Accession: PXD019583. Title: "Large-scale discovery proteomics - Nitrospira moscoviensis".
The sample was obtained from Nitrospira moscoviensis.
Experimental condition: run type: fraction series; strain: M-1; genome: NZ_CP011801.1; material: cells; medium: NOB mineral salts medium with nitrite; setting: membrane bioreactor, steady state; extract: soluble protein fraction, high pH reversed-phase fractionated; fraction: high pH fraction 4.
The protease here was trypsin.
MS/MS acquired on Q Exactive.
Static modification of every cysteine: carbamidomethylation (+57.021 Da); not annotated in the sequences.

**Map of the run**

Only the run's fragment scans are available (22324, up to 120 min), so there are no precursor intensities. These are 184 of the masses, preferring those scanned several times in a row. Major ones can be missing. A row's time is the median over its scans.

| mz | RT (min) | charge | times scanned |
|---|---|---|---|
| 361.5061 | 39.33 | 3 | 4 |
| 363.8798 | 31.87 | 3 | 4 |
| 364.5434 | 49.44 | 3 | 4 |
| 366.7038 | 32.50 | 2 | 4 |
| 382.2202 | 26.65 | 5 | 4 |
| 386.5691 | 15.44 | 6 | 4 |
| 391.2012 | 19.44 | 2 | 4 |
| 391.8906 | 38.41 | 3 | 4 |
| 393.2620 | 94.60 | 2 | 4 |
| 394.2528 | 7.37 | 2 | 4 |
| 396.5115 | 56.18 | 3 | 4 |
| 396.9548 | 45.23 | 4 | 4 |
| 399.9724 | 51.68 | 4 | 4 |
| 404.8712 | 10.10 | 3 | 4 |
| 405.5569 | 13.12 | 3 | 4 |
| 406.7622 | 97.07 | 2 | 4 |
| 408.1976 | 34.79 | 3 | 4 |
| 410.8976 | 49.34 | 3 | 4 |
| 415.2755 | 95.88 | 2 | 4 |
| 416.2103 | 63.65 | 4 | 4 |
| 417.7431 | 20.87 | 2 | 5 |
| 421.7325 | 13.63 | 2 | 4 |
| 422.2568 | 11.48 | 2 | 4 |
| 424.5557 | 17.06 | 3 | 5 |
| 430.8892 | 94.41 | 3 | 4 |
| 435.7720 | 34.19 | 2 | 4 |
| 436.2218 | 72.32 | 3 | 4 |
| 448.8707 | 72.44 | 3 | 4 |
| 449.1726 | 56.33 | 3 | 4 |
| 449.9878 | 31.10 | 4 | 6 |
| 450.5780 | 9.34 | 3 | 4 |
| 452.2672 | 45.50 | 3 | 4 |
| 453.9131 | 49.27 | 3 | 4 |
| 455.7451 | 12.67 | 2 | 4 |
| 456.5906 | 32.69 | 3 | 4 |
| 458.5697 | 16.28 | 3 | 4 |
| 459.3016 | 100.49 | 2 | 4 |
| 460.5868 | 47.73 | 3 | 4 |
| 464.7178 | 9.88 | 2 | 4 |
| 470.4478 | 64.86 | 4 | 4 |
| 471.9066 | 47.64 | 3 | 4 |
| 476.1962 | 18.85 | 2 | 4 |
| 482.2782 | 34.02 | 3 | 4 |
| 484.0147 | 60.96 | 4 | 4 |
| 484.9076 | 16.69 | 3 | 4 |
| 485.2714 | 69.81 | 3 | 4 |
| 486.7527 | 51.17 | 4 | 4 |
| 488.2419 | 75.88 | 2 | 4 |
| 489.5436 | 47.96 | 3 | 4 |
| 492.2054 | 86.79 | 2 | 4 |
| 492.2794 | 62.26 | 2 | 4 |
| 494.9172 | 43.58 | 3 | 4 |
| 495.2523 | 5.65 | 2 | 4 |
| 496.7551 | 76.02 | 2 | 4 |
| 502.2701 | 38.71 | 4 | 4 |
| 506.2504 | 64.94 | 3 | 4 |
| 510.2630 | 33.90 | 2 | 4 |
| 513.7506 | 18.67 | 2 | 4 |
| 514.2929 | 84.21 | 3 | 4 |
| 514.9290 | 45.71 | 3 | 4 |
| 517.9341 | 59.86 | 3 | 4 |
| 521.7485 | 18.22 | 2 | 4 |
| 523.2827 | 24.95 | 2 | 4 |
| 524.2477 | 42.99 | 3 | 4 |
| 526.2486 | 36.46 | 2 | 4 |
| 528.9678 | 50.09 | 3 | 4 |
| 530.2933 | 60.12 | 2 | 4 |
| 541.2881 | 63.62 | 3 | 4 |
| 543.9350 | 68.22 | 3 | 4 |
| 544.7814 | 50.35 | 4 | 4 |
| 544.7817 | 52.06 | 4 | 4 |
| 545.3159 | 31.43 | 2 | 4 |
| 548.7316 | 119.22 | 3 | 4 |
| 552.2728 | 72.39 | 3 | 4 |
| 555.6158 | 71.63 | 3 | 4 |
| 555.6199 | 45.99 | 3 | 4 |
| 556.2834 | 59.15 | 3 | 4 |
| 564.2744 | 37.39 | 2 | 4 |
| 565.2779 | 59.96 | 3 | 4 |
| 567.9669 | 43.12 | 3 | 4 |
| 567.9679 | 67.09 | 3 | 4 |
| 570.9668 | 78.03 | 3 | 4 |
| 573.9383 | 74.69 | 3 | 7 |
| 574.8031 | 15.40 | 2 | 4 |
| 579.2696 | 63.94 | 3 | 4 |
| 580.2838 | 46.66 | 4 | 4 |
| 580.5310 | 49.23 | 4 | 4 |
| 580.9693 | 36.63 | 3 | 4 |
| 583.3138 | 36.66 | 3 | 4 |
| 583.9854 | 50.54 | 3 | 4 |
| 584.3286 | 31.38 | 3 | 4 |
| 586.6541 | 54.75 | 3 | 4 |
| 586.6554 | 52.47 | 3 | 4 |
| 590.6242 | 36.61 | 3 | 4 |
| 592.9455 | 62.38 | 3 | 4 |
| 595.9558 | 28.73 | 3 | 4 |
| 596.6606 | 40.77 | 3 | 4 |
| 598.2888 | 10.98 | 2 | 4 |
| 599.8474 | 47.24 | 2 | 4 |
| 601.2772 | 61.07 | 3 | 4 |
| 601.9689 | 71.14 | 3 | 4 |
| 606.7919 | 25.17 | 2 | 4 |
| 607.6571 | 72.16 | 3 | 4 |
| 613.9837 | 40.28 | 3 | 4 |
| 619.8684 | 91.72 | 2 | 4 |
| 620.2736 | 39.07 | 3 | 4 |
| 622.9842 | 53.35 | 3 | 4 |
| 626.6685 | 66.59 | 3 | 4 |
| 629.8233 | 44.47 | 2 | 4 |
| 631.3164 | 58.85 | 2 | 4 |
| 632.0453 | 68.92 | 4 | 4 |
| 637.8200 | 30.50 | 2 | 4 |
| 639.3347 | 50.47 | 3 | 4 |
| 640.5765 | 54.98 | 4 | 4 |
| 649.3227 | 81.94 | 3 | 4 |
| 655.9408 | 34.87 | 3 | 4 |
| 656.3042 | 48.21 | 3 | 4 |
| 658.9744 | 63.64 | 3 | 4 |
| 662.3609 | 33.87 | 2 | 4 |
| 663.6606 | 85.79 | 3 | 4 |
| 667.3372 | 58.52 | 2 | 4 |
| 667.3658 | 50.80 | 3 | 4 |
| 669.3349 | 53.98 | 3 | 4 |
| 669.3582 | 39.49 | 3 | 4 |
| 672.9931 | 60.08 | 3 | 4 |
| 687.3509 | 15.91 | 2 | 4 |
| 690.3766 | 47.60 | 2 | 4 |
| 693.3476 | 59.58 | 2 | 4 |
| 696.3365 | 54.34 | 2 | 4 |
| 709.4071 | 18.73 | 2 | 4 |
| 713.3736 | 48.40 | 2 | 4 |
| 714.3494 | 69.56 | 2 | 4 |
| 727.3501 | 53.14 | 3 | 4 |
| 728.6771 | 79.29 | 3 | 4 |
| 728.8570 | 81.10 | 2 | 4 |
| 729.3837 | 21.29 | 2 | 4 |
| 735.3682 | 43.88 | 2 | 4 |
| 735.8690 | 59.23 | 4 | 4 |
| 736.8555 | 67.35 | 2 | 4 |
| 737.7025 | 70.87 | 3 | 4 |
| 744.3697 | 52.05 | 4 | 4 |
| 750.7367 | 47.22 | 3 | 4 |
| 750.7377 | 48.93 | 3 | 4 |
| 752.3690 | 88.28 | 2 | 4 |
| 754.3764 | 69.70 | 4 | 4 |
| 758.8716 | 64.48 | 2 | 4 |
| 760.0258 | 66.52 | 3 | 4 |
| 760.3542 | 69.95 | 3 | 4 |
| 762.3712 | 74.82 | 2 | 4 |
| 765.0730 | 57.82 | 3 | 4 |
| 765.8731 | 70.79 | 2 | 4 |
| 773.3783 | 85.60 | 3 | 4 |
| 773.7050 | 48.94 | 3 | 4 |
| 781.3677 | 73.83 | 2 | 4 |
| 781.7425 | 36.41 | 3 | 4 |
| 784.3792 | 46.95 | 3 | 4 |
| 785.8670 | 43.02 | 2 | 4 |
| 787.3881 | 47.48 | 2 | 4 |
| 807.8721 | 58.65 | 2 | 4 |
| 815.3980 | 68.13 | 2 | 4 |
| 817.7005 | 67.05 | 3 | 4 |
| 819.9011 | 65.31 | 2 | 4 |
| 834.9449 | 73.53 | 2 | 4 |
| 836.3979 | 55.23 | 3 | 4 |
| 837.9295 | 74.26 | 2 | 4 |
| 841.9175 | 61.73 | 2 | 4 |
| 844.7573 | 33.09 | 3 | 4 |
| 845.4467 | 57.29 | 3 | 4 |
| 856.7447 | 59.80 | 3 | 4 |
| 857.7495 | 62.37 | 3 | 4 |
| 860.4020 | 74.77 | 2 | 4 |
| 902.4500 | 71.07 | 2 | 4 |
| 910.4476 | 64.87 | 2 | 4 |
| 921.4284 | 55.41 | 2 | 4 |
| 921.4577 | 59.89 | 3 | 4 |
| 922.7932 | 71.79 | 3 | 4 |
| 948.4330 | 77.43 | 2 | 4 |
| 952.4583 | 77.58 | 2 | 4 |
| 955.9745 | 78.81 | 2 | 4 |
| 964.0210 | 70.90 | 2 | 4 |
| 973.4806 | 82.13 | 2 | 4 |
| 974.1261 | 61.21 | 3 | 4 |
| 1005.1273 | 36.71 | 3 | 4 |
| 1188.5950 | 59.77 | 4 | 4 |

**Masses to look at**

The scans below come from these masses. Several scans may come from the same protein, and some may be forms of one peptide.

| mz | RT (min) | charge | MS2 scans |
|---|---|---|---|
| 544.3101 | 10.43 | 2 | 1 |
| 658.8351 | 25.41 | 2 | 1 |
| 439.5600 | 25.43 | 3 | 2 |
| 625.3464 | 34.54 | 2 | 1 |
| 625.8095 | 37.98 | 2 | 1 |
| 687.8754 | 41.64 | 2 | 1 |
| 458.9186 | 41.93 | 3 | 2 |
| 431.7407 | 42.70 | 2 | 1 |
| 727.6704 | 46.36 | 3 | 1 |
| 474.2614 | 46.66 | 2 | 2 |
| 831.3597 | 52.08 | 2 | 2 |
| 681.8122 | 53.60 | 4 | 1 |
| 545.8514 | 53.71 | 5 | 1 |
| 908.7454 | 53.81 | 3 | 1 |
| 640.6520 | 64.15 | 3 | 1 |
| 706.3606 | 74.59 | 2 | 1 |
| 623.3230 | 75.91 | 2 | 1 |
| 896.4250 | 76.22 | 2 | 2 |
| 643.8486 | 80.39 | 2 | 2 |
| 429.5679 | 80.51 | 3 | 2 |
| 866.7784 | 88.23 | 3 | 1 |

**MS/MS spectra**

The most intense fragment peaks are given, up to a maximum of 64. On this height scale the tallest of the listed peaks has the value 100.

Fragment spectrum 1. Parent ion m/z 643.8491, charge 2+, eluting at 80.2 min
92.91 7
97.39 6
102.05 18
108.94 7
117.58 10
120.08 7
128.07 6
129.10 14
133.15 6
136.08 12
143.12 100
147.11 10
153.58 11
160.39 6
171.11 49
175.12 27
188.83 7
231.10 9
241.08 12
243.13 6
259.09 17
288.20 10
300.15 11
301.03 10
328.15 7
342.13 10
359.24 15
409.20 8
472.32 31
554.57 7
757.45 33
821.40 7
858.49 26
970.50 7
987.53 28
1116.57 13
Identified fragments:
immonium E: 102.05
a2: 143.12
b2: 171.11
y1: 175.12
internal ET: 231.10
internal EE-18: 241.08
internal IE: 243.13
internal EE: 259.09
y2: 288.20
b3: 300.15
y3: 359.24
y4: 472.32
y7: 757.45
y8: 858.49
y9-17: 970.50
y9: 987.53
y10: 1116.57
Proposed sequence: GIEETLGDLALR - high
Source protein: Serine--tRNA ligase (serS, A0A0K2GAW0)

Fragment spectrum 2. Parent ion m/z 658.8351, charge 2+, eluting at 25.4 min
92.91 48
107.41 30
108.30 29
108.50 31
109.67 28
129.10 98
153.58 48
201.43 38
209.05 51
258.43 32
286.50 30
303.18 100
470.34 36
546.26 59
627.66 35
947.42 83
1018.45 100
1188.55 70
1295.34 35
Identified fragments:
y3: 303.18
y5: 546.26
y8: 947.42
y9: 1018.45
Proposed sequence: KGLASWQQDGAR - fairly high
Source protein: ATP-binding protein (NITMOv2_0506, A0A0K2G8N2)

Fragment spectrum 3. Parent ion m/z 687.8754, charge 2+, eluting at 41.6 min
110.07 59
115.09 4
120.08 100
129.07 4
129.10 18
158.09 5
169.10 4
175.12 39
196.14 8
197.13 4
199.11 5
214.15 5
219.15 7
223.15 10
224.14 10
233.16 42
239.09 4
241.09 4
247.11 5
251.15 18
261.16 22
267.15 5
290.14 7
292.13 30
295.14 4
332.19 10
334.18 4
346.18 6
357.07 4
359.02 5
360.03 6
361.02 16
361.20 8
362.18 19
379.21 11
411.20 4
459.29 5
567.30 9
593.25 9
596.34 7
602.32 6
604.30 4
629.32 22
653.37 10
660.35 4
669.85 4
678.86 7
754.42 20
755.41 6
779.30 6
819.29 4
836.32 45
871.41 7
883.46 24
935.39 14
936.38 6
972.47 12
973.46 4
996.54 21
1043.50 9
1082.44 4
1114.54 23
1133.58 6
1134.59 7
Identified fragments:
immonium H: 110.07
y1-17: 158.09
y1: 175.12
a2: 214.15
b2-18: 224.14
b3-18: 361.20
b3-17: 362.18
b3: 379.21
y10(2+): 567.30
y5: 596.34
b5-17: 604.30
y6: 653.37
precursor-18(2+): 678.86
y7: 754.42
y8: 883.46
y9: 996.54
Proposed sequence: QLHLETGPPNLR - high
Source protein: CTP synthase (pyrG, A0A0K2GFH0)
Probable second peptide in the scan: SGFFVGGESCNGR (2+), giving b3 292.13, y5 593.25, y7 779.30, y8 836.32, y9 935.39

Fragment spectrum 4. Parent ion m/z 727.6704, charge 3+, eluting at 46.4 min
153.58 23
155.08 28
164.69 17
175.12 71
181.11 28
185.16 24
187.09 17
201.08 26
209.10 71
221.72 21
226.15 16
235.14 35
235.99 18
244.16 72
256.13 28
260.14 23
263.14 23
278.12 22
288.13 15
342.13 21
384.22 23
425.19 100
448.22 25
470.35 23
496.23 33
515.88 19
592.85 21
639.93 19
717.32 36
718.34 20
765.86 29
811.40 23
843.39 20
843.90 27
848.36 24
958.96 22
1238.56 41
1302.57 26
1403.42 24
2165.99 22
Identified fragments:
y2-18: 226.15
y2: 244.16
internal PGT: 256.13
a2: 260.14
b2: 288.13
internal PED: 342.13
y4-64: 384.22
b3: 425.19
y4: 448.22
b4: 496.23
y7: 717.32
y16-64(2+): 811.40
y16(2+): 843.39
y8: 848.36
y12-64: 1238.56
y12: 1302.57
Proposed sequence: TWHAPGTKPEDLMGPDGM[Oxidation]PK - fairly high
Source protein: Exo-alpha-sialidase (NITMOv2_0447, A0A0K2G7E8)

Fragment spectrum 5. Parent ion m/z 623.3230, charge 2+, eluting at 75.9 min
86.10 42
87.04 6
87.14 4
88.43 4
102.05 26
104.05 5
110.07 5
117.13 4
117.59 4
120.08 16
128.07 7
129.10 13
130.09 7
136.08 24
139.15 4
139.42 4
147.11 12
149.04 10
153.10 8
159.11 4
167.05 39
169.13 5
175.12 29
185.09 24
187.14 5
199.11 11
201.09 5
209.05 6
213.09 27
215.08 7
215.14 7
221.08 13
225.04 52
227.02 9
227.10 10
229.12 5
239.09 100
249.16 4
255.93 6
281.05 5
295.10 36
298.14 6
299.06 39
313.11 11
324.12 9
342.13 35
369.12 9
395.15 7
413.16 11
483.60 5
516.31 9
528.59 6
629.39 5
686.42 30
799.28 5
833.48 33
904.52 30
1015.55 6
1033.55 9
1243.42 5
Identified fragments:
immonium L/I: 86.10
immonium E: 102.05
immonium F: 120.08
y1: 175.12
a2: 185.09
b2: 213.09
internal PEA: 298.14
b3-18: 324.12
b3: 342.13
b4-18: 395.15
b4: 413.16
y4: 516.31
y5: 629.39
y6: 686.42
y7: 833.48
y8: 904.52
y9-18: 1015.55
Proposed sequence: DPEAFGLLVER - high
Source protein: RNA polymerase sigma factor (rpoE, A0A0K2GA48)

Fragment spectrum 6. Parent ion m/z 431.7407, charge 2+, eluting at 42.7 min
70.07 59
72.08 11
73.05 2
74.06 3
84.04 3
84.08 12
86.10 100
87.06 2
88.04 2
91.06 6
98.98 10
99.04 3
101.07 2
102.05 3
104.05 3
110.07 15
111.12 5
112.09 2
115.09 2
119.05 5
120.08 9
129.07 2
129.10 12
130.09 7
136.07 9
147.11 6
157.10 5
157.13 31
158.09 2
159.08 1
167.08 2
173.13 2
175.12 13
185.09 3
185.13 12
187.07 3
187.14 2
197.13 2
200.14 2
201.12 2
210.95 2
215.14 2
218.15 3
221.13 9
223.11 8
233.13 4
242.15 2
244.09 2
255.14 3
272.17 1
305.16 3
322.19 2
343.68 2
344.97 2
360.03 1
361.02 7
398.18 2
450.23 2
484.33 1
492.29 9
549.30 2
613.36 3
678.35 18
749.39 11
Identified fragments:
immonium E-18: 84.04
immonium L/I: 86.10
internal AG-28: 101.07
immonium E: 102.05
immonium R-17: 112.09
immonium F: 120.08
internal AG: 129.07
a2: 157.13
y1-17: 158.09
internal GE-28: 159.08
y1: 175.12
b2: 185.13
internal GE: 187.07
b3: 242.15
internal GEG: 244.09
y2-17: 305.16
y2: 322.19
y4: 492.29
y6: 678.35
y7: 749.39
Proposed sequence: LAGEGLFR - high
Source protein: Small ribosomal subunit protein bS21 (rpsU, A0A0K2GJ41)

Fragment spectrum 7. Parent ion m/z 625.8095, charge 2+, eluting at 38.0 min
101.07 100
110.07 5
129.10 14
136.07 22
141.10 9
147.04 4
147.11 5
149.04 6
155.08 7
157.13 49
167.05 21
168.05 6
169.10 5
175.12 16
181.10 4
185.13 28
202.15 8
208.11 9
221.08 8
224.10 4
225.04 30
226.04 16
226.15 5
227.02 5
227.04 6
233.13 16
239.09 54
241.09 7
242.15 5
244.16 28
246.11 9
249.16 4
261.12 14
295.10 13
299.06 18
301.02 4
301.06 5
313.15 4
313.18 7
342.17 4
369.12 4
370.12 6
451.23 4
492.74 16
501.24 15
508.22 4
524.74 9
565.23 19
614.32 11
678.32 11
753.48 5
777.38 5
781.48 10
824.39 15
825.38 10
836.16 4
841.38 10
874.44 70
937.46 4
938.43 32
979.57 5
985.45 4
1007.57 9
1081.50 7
Identified fragments:
immonium Q: 101.07
immonium Y: 136.07
a2: 157.13
y1: 175.12
b2: 185.13
b3: 313.18
y5-64: 501.24
y9-18(2+): 524.74
y5: 565.23
y6-64: 614.32
y6: 678.32
y7-64: 777.38
y7: 841.38
y8-64: 874.44
y8: 938.43
Proposed sequence: ALQPYLGGM[Oxidation]ER - high
Source protein: Serine--tRNA ligase (serS, A0A0K2GAW0)

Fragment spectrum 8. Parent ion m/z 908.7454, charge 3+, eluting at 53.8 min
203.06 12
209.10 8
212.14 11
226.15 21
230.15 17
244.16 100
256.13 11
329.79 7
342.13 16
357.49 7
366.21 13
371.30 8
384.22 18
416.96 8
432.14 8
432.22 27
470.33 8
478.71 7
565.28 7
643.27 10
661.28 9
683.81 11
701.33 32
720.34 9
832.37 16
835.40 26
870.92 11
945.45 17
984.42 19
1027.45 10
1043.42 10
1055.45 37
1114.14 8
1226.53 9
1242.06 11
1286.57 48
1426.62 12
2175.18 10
Identified fragments:
b2: 203.06
internal HA: 209.10
internal KT-18: 212.14
y2-18: 226.15
internal KT: 230.15
y2: 244.16
internal PGT: 256.13
internal PED: 342.13
internal PGTK: 384.22
b5: 432.14
y4: 432.22
b7-18: 643.27
b7: 661.28
y7: 701.33
y8: 832.37
y16(2+): 835.40
y17(2+): 870.92
y9: 945.45
b9: 984.42
a10: 1027.45
b10: 1055.45
y12: 1286.57
Proposed sequence: SDDGGKTWHAPGTKPEDLMGPDGMPK - fairly high
Source protein: Exo-alpha-sialidase (NITMOv2_0447, A0A0K2G7E8)

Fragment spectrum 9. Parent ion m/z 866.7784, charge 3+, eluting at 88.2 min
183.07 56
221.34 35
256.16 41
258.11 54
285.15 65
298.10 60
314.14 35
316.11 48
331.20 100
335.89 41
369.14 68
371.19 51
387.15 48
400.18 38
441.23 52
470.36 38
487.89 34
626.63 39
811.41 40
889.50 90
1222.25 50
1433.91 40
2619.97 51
Identified fragments:
b2-18: 183.07
internal ALA: 256.16
internal EQ: 258.11
internal AAAA: 285.15
b3-18: 298.10
b3: 316.11
y3: 331.20
b4-18: 369.14
internal EQL: 371.19
b4: 387.15
y8: 889.50
Proposed sequence: EADALAAAADPLTEQLEPFSVKPSK - low
Source protein: ATP-binding protein (NITMOv2_0506, A0A0K2G8N2), if the peptide is right

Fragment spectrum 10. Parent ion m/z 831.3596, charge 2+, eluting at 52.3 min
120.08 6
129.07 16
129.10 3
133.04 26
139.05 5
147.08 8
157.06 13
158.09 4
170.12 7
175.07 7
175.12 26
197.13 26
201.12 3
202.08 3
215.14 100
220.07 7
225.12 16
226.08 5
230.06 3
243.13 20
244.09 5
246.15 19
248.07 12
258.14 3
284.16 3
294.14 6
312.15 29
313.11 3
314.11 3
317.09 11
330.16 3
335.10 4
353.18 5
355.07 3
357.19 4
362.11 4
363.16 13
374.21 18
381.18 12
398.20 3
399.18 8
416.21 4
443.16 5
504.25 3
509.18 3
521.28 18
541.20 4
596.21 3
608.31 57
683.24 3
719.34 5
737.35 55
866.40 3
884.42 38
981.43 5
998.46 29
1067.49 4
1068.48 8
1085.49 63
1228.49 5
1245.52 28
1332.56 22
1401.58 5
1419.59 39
Identified fragments:
immonium F: 120.08
immonium C(cam): 133.04
internal SS-28: 147.08
internal SS-18: 157.06
y1-17: 158.09
internal SS: 175.07
y1: 175.12
internal IS: 201.12
internal SN: 202.08
a2: 215.14
internal SC-28: 220.07
b2-18: 225.12
internal SC-18: 230.06
b2: 243.13
y2: 246.15
internal SC: 248.07
b3-18: 312.15
internal SSC-18: 317.09
b3: 330.16
internal SSC: 335.10
y3-17: 357.19
internal CSN: 362.11
internal SFQ: 363.16
y3: 374.21
b4-18: 399.18
y4-17: 504.25
internal CSNF: 509.18
y4: 521.28
y5: 608.31
y6-18: 719.34
y6: 737.35
y7-18: 866.40
y7: 884.42
y8-17: 981.43
y8: 998.46
y9-18: 1067.49
y9-17: 1068.48
y9: 1085.49
y10-17: 1228.49
y10: 1245.52
y11: 1332.56
y12-18: 1401.58
y12: 1419.59
Proposed sequence: EISSCSNFESFQAR - high
Source protein: Serine--tRNA ligase (serS, A0A0K2GAW0)

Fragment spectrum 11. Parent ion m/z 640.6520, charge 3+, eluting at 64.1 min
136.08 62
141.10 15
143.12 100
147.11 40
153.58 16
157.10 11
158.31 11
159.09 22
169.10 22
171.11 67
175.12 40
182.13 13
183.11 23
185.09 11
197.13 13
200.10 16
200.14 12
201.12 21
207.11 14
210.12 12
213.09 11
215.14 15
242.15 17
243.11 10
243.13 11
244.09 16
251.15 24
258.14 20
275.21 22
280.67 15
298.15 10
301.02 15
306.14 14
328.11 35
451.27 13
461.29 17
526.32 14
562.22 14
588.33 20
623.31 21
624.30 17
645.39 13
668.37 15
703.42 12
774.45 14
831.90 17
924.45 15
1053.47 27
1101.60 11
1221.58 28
Identified fragments:
immonium Y: 136.08
a2: 143.12
y1: 147.11
immonium W: 159.09
b2: 171.11
b3: 258.14
y2: 275.21
internal YAA: 306.14
internal PDD: 328.11
y3: 461.29
y6: 774.45
y14(2+): 831.90
y9: 1101.60
Proposed sequence: GLSPDDYAAQQAELWKK - high
Source protein: ATP-binding protein (NITMOv2_0506, A0A0K2G8N2)

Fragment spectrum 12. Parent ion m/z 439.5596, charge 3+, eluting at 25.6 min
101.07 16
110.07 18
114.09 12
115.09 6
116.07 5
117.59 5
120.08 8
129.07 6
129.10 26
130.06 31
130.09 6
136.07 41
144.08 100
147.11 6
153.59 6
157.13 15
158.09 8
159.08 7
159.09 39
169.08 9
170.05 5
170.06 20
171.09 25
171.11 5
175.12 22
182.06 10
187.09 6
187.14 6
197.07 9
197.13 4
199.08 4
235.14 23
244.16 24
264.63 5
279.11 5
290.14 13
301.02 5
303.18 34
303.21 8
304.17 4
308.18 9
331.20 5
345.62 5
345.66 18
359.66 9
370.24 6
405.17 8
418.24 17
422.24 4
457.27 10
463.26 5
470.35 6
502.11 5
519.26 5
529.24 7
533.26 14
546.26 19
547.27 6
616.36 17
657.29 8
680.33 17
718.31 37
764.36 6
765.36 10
Identified fragments:
immonium Q: 101.07
y1-17: 158.09
immonium W: 159.09
y1: 175.12
y5-18(2+): 264.63
y3: 303.18
b4: 370.24
b5: 457.27
y5-17: 529.24
y5: 546.26
y6-17: 657.29
Proposed sequence: KGLASWQQDGAR - fairly high
Source protein: ATP-binding protein (NITMOv2_0506, A0A0K2G8N2)

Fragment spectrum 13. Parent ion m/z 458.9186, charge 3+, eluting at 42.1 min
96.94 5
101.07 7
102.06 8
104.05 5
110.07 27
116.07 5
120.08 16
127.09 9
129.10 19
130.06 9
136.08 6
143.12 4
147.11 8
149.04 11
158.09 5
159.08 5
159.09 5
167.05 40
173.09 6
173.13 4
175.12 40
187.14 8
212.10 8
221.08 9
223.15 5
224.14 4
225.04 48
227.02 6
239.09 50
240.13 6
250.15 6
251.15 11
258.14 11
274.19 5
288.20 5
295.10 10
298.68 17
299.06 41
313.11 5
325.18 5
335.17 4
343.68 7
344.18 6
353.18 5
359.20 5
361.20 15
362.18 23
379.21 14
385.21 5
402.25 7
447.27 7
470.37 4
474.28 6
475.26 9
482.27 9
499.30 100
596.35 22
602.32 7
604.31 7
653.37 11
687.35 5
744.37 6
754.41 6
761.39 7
The same neutral mass as scan 3, at another charge. Recurring here: scan 3's b3, y1, y5, y6 and y7.
Identified fragments:
a1: 101.07
immonium E: 102.06
immonium H: 110.07
y1-17: 158.09
internal TG: 159.08
y1: 175.12
internal PN: 212.10
internal LH-28: 223.15
b2-18: 224.14
y4(2+): 250.15
internal LH: 251.15
y2: 288.20
y5(2+): 298.68
internal PNL: 325.18
b6-17(2+): 353.18
b3-18: 361.20
b3-17: 362.18
b3: 379.21
y3-17: 385.21
y3: 402.25
b4-18: 474.28
b4-17: 475.26
y4-17: 482.27
y4: 499.30
y5: 596.35
b5-17: 604.31
y6: 653.37
y7: 754.41
b7-18: 761.39
Proposed sequence: QLHLETGPPNLR - high
Source protein: CTP synthase (pyrG, A0A0K2GFH0)

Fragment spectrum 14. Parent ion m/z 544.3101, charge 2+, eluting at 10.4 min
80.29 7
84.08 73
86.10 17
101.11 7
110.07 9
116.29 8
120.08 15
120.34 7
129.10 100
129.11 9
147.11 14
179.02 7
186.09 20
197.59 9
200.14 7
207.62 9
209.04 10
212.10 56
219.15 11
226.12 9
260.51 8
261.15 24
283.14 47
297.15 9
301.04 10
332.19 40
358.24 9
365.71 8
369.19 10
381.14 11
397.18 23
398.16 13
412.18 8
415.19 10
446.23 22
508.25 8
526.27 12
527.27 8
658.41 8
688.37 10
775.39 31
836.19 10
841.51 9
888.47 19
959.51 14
Identified fragments:
immonium K-17: 84.08
immonium L/I: 86.10
a1: 101.11
immonium R: 129.11
b2: 200.14
y6: 688.37
y7: 775.39
y8: 888.47
y9: 959.51
Proposed sequence: KAISQTNIGR - fairly high
Source protein: ATP-binding protein (NITMOv2_0506, A0A0K2G8N2)

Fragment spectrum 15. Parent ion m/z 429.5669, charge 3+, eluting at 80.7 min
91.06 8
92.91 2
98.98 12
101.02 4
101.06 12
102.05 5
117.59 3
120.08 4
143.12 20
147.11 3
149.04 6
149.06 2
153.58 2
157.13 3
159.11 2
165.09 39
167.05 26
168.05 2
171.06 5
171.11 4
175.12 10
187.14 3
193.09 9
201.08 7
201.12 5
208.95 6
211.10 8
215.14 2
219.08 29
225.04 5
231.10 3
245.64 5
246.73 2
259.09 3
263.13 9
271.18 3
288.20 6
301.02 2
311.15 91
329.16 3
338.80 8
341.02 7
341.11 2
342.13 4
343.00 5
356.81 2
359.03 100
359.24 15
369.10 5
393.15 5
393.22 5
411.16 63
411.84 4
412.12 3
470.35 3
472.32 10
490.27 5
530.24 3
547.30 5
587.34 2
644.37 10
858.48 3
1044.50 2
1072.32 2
Same neutral mass as scan 1, at another charge. Recurring here: scan 1's b2, y1, y2, y3 and y4.
Identified fragments:
immonium E: 102.05
a2: 143.12
b2: 171.11
y1: 175.12
y2-17: 271.18
y2: 288.20
y3: 359.24
y4: 472.32
b5: 530.24
y5: 587.34
y6: 644.37
Proposed sequence: GIEETLGDLALR - fairly high
Source protein: Serine--tRNA ligase (serS, A0A0K2GAW0)

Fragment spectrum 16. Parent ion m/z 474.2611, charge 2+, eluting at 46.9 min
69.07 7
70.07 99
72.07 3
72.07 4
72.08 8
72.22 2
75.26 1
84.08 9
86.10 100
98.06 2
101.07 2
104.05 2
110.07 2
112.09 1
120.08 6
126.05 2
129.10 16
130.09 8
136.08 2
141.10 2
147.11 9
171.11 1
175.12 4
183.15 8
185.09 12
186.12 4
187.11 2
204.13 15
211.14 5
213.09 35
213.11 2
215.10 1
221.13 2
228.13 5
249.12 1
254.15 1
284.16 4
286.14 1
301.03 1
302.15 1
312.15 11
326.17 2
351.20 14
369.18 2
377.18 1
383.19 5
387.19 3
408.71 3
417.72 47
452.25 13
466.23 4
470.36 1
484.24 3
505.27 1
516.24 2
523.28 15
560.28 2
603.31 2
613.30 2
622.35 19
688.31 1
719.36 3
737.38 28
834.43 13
Identified fragments:
immonium P: 70.07
immonium V: 72.08
immonium K-17: 84.08
immonium L/I: 86.10
immonium F: 120.08
y1-18: 129.10
y1-17: 130.09
y1: 147.11
internal VA: 171.11
a2: 183.15
internal PD-28: 185.09
y2-18: 186.12
y2-17: 187.11
y2: 204.13
b2: 211.14
internal PD: 213.09
internal DV: 215.10
internal TF-28: 221.13
internal TF: 249.12
internal DVA: 286.14
internal PDV: 312.15
b3: 326.17
y3: 351.20
internal ATFG: 377.18
internal PDVA: 383.19
internal DVAT: 387.19
y8-18(2+): 408.71
y8(2+): 417.72
y4: 452.25
internal PDVAT: 484.24
y5-18: 505.27
y5: 523.28
y6: 622.35
y7-18: 719.36
y7: 737.38
y8: 834.43
Proposed sequence: IPDVATFGK - high
Source protein: Helix-turn-helix domain protein (NITMOv2_2937, A0A0K2GFG3)

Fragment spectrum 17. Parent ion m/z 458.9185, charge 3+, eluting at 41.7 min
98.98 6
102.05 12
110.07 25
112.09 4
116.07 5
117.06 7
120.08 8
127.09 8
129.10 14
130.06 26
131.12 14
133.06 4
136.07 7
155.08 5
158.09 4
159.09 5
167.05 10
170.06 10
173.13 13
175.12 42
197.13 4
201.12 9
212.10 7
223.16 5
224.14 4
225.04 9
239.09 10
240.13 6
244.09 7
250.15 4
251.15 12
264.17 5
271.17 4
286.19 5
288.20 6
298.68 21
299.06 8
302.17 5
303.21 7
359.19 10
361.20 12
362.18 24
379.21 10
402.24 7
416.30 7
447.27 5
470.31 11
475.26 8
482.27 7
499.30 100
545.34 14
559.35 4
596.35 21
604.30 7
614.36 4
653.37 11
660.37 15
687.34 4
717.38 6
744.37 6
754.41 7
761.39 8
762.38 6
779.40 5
The same precursor as scan 13 and at about the same time. Recurring here: that scan's y2, y3, y4, y4(2+), y5, y5(2+), y6 and y7.
Identified fragments:
immonium E: 102.05
immonium H: 110.07
immonium R-17: 112.09
internal GP-28: 127.09
internal GP: 155.08
y1-17: 158.09
y1: 175.12
internal PN: 212.10
internal LH-28: 223.16
b2-18: 224.14
y4(2+): 250.15
internal LH: 251.15
y2-17: 271.17
y2: 288.20
y5(2+): 298.68
b5-18(2+): 302.17
b3-18: 361.20
b3-17: 362.18
b3: 379.21
y3: 402.24
b4-17: 475.26
y4-17: 482.27
y4: 499.30
y5: 596.35
b5-17: 604.30
y6: 653.37
y7: 754.41
b7-18: 761.39
b7-17: 762.38
b7: 779.40
Proposed sequence: QLHLETGPPNLR - high
Source protein: CTP synthase (pyrG, A0A0K2GFH0)

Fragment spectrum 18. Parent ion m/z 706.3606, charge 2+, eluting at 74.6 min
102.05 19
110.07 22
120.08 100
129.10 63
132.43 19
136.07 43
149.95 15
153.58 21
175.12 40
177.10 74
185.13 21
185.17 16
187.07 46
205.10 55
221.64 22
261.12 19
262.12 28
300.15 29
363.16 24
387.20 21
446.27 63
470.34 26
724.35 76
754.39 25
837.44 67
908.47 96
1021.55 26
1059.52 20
Identified fragments:
immonium E: 102.05
immonium F: 120.08
immonium Y: 136.07
y1: 175.12
a2: 177.10
internal LA: 185.13
internal GE: 187.07
b2: 205.10
b3: 262.12
internal GEL: 300.15
y4: 446.27
y6: 724.35
y7: 837.44
y8: 908.47
y9: 1021.55
Proposed sequence: GFGELAIYDTAVR - high
Source protein: Uncharacterized protein (NITMOv2_2944, A0A0K2GEQ7)

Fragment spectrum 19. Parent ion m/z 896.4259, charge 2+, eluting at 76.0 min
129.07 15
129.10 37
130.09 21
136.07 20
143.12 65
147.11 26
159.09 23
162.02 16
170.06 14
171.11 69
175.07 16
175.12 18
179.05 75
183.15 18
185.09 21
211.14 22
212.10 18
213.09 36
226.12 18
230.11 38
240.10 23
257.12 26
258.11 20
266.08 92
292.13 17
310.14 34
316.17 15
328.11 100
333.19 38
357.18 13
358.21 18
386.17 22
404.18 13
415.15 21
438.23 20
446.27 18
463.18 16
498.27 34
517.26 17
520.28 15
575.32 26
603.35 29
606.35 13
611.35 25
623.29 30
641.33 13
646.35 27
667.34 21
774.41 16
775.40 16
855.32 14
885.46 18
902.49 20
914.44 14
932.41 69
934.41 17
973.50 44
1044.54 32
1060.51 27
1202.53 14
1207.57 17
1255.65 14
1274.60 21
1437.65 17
Against scan 11, this peptide measures about 128.10 Da lighter. Shared peaks include that scan's b2 and y1. Moved by the same mass: scan 11's y3 to 333.19 (y2 here), y6 to 646.35 (y5 here), y9 to 973.50 (y8 here).
Identified fragments:
y1-18: 129.10
y1-17: 130.09
immonium Y: 136.07
a2: 143.12
y1: 147.11
immonium W: 159.09
b2: 171.11
y2-17: 316.17
internal PDD: 328.11
y2: 333.19
y3: 446.27
y4: 575.32
y5: 646.35
y6: 774.41
y7-17: 885.46
y7: 902.49
y8: 973.50
y9: 1044.54
y12: 1437.65
Proposed sequence: GLSPDDYAAQQAELWK - high
Source protein: ATP-binding protein (NITMOv2_0506, A0A0K2G8N2)

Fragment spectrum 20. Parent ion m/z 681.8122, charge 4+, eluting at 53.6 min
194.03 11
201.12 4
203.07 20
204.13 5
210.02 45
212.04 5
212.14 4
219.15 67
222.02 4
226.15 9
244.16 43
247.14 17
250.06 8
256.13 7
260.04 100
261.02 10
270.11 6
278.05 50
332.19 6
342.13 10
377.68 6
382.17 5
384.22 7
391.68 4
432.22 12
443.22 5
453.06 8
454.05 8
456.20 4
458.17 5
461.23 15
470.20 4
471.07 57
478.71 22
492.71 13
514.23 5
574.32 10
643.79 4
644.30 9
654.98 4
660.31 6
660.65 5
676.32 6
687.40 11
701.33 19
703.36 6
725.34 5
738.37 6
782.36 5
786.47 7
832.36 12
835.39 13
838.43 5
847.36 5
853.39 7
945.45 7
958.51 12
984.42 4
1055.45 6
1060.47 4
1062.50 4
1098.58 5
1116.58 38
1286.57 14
Same neutral mass as scan 8, at another charge and at about the same time. Shared peaks include that scan's b10, y2, y4, y7, y8, y9, y12 and y16(2+).
Identified fragments:
b2: 203.07
y2-18: 226.15
y2: 244.16
internal PGT: 256.13
internal GPD: 270.11
internal PED: 342.13
internal PGTK: 384.22
y4: 432.22
b9(2+): 492.71
y12(2+): 643.79
y6: 644.30
y7: 701.33
y8: 832.36
y16(2+): 835.39
b8: 847.36
y9: 945.45
b9: 984.42
b10: 1055.45
y10: 1060.47
y12: 1286.57
Proposed sequence: SDDGGKTWHAPGTKPEDLMGPDGMPK - fairly high
Source protein: Exo-alpha-sialidase (NITMOv2_0447, A0A0K2G7E8)

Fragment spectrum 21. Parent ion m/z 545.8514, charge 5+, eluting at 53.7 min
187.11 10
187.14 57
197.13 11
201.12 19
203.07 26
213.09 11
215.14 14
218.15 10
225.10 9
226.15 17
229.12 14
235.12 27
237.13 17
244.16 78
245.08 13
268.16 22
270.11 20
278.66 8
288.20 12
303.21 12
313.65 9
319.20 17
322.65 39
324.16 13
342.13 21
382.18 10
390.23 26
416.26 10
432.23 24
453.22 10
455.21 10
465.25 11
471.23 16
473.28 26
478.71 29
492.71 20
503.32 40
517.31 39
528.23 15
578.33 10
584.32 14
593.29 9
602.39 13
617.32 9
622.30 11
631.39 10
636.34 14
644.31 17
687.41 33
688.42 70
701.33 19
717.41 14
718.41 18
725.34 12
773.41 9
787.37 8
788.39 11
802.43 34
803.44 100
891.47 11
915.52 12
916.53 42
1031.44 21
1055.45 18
Identified fragments:
b2: 203.07
y2-18: 226.15
y2: 244.16
y6-18(2+): 313.65
y6(2+): 322.65
y4: 432.23
b9(2+): 492.71
b10(2+): 528.23
y6: 644.31
y7: 701.33
b10: 1055.45
Proposed sequence: SDDGGKTWHAPGTKPEDLMGPDGMPK with an M+1 precursor - fairly high
Source protein: Exo-alpha-sialidase (NITMOv2_0447, A0A0K2G7E8)

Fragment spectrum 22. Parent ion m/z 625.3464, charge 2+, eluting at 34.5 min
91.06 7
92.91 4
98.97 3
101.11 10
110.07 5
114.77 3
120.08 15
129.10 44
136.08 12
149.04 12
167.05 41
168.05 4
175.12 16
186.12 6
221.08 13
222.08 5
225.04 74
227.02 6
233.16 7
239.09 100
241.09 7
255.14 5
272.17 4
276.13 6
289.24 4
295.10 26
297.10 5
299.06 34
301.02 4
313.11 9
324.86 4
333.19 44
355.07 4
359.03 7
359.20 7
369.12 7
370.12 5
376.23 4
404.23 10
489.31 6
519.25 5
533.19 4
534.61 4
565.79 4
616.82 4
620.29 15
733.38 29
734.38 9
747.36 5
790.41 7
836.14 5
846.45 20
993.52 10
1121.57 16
Identified fragments:
a1: 101.11
immonium F: 120.08
y1: 175.12
b2: 186.12
internal GAF: 276.13
y3: 333.19
a4: 376.23
b4: 404.23
y5: 519.25
y6: 620.29
y7: 733.38
Proposed sequence: KGAFILTADGTR - high
Source protein: Exo-alpha-sialidase (NITMOv2_0447, A0A0K2G7E8)

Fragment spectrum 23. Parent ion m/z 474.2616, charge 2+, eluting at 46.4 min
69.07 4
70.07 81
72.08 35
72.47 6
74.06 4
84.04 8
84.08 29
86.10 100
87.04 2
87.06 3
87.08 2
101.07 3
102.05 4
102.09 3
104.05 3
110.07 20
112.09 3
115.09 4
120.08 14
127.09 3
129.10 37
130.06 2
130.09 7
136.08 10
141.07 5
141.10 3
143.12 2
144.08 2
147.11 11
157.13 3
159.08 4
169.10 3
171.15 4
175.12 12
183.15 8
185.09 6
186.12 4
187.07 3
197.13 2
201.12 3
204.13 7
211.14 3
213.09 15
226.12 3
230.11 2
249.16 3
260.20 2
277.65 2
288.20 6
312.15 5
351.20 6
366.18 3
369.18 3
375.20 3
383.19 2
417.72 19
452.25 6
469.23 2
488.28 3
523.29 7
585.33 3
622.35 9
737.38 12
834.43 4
The same precursor as scan 16 and at about the same time. Shared peaks include scan 16's y2, y3, y4, y5, y6, y7, y8 and y8(2+).
Identified fragments:
immonium P: 70.07
immonium V: 72.08
immonium T: 74.06
immonium K-17: 84.08
immonium L/I: 86.10
immonium F: 120.08
y1-18: 129.10
y1-17: 130.09
y1: 147.11
a2: 183.15
internal PD-28: 185.09
y2-18: 186.12
y2: 204.13
b2: 211.14
internal PD: 213.09
internal PDV: 312.15
y3: 351.20
internal PDVA: 383.19
y8(2+): 417.72
y4: 452.25
y5: 523.29
y6: 622.35
y7: 737.38
y8: 834.43
Proposed sequence: IPDVATFGK - high
Source protein: Helix-turn-helix domain protein (NITMOv2_2937, A0A0K2GFG3)

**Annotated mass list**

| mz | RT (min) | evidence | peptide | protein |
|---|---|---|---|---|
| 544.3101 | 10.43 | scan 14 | KAISQTNIGR | ATP-binding protein (A0A0K2G8N2) |
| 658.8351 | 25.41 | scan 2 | KGLASWQQDGAR | ATP-binding protein (A0A0K2G8N2) |
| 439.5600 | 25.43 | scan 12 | KGLASWQQDGAR | ATP-binding protein (A0A0K2G8N2) |
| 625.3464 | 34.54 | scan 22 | KGAFILTADGTR | Exo-alpha-sialidase (A0A0K2G7E8) |
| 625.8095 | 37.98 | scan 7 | ALQPYLGGM[Oxidation]ER | serS |
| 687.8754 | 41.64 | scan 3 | QLHLETGPPNLR | pyrG |
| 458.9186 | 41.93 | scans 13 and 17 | QLHLETGPPNLR | pyrG |
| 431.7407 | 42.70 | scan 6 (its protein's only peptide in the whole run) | LAGEGLFR | rpsU (rests on one peptide) |
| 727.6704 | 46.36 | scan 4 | TWHAPGTKPEDLMGPDGM[Oxidation]PK | Exo-alpha-sialidase (A0A0K2G7E8) |
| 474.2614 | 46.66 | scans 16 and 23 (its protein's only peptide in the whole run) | IPDVATFGK | Helix-turn-helix domain protein (A0A0K2GFG3) (rests on one peptide) |
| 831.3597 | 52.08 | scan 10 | EISSCSNFESFQAR | serS |
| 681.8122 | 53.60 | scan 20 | SDDGGKTWHAPGTKPEDLMGPDGMPK | Exo-alpha-sialidase (A0A0K2G7E8) |
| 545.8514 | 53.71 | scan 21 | SDDGGKTWHAPGTKPEDLMGPDGMPK with an M+1 precursor | Exo-alpha-sialidase (A0A0K2G7E8) |
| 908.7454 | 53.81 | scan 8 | SDDGGKTWHAPGTKPEDLMGPDGMPK | Exo-alpha-sialidase (A0A0K2G7E8) |
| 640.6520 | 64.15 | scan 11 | GLSPDDYAAQQAELWKK | ATP-binding protein (A0A0K2G8N2) |
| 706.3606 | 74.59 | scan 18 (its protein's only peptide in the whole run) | GFGELAIYDTAVR | Uncharacterized protein (A0A0K2GEQ7) (rests on one peptide) |
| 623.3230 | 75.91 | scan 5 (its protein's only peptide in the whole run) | DPEAFGLLVER | rpoE (rests on one peptide) |
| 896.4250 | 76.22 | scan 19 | GLSPDDYAAQQAELWK | ATP-binding protein (A0A0K2G8N2) |
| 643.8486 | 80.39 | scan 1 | GIEETLGDLALR | serS |
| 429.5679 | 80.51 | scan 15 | GIEETLGDLALR | serS |
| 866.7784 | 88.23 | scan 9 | EADALAAAADPLTEQLEPFSVKPSK (uncertain) | ATP-binding protein (A0A0K2G8N2), if the peptide is right |

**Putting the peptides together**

- Scans 1, 7, 10 and 15: 3 peptides of Serine--tRNA ligase (serS, A0A0K2GAW0). These scans cover residues 91-102, 348-361 and 414-424 of its 428 residues.
- Scans 2, 11, 12, 14 and 19: 4 peptides of ATP-binding protein (NITMOv2_0506, A0A0K2G8N2). These scans cover residues 120-147 and 729-738 of its 832 residues. Scan 9 may belong here too.
- Scans 4, 8, 20, 21 and 22: 3 peptides of Exo-alpha-sialidase (NITMOv2_0447, A0A0K2G7E8). These scans cover residues 12-23 and 67-92 of its 393 residues.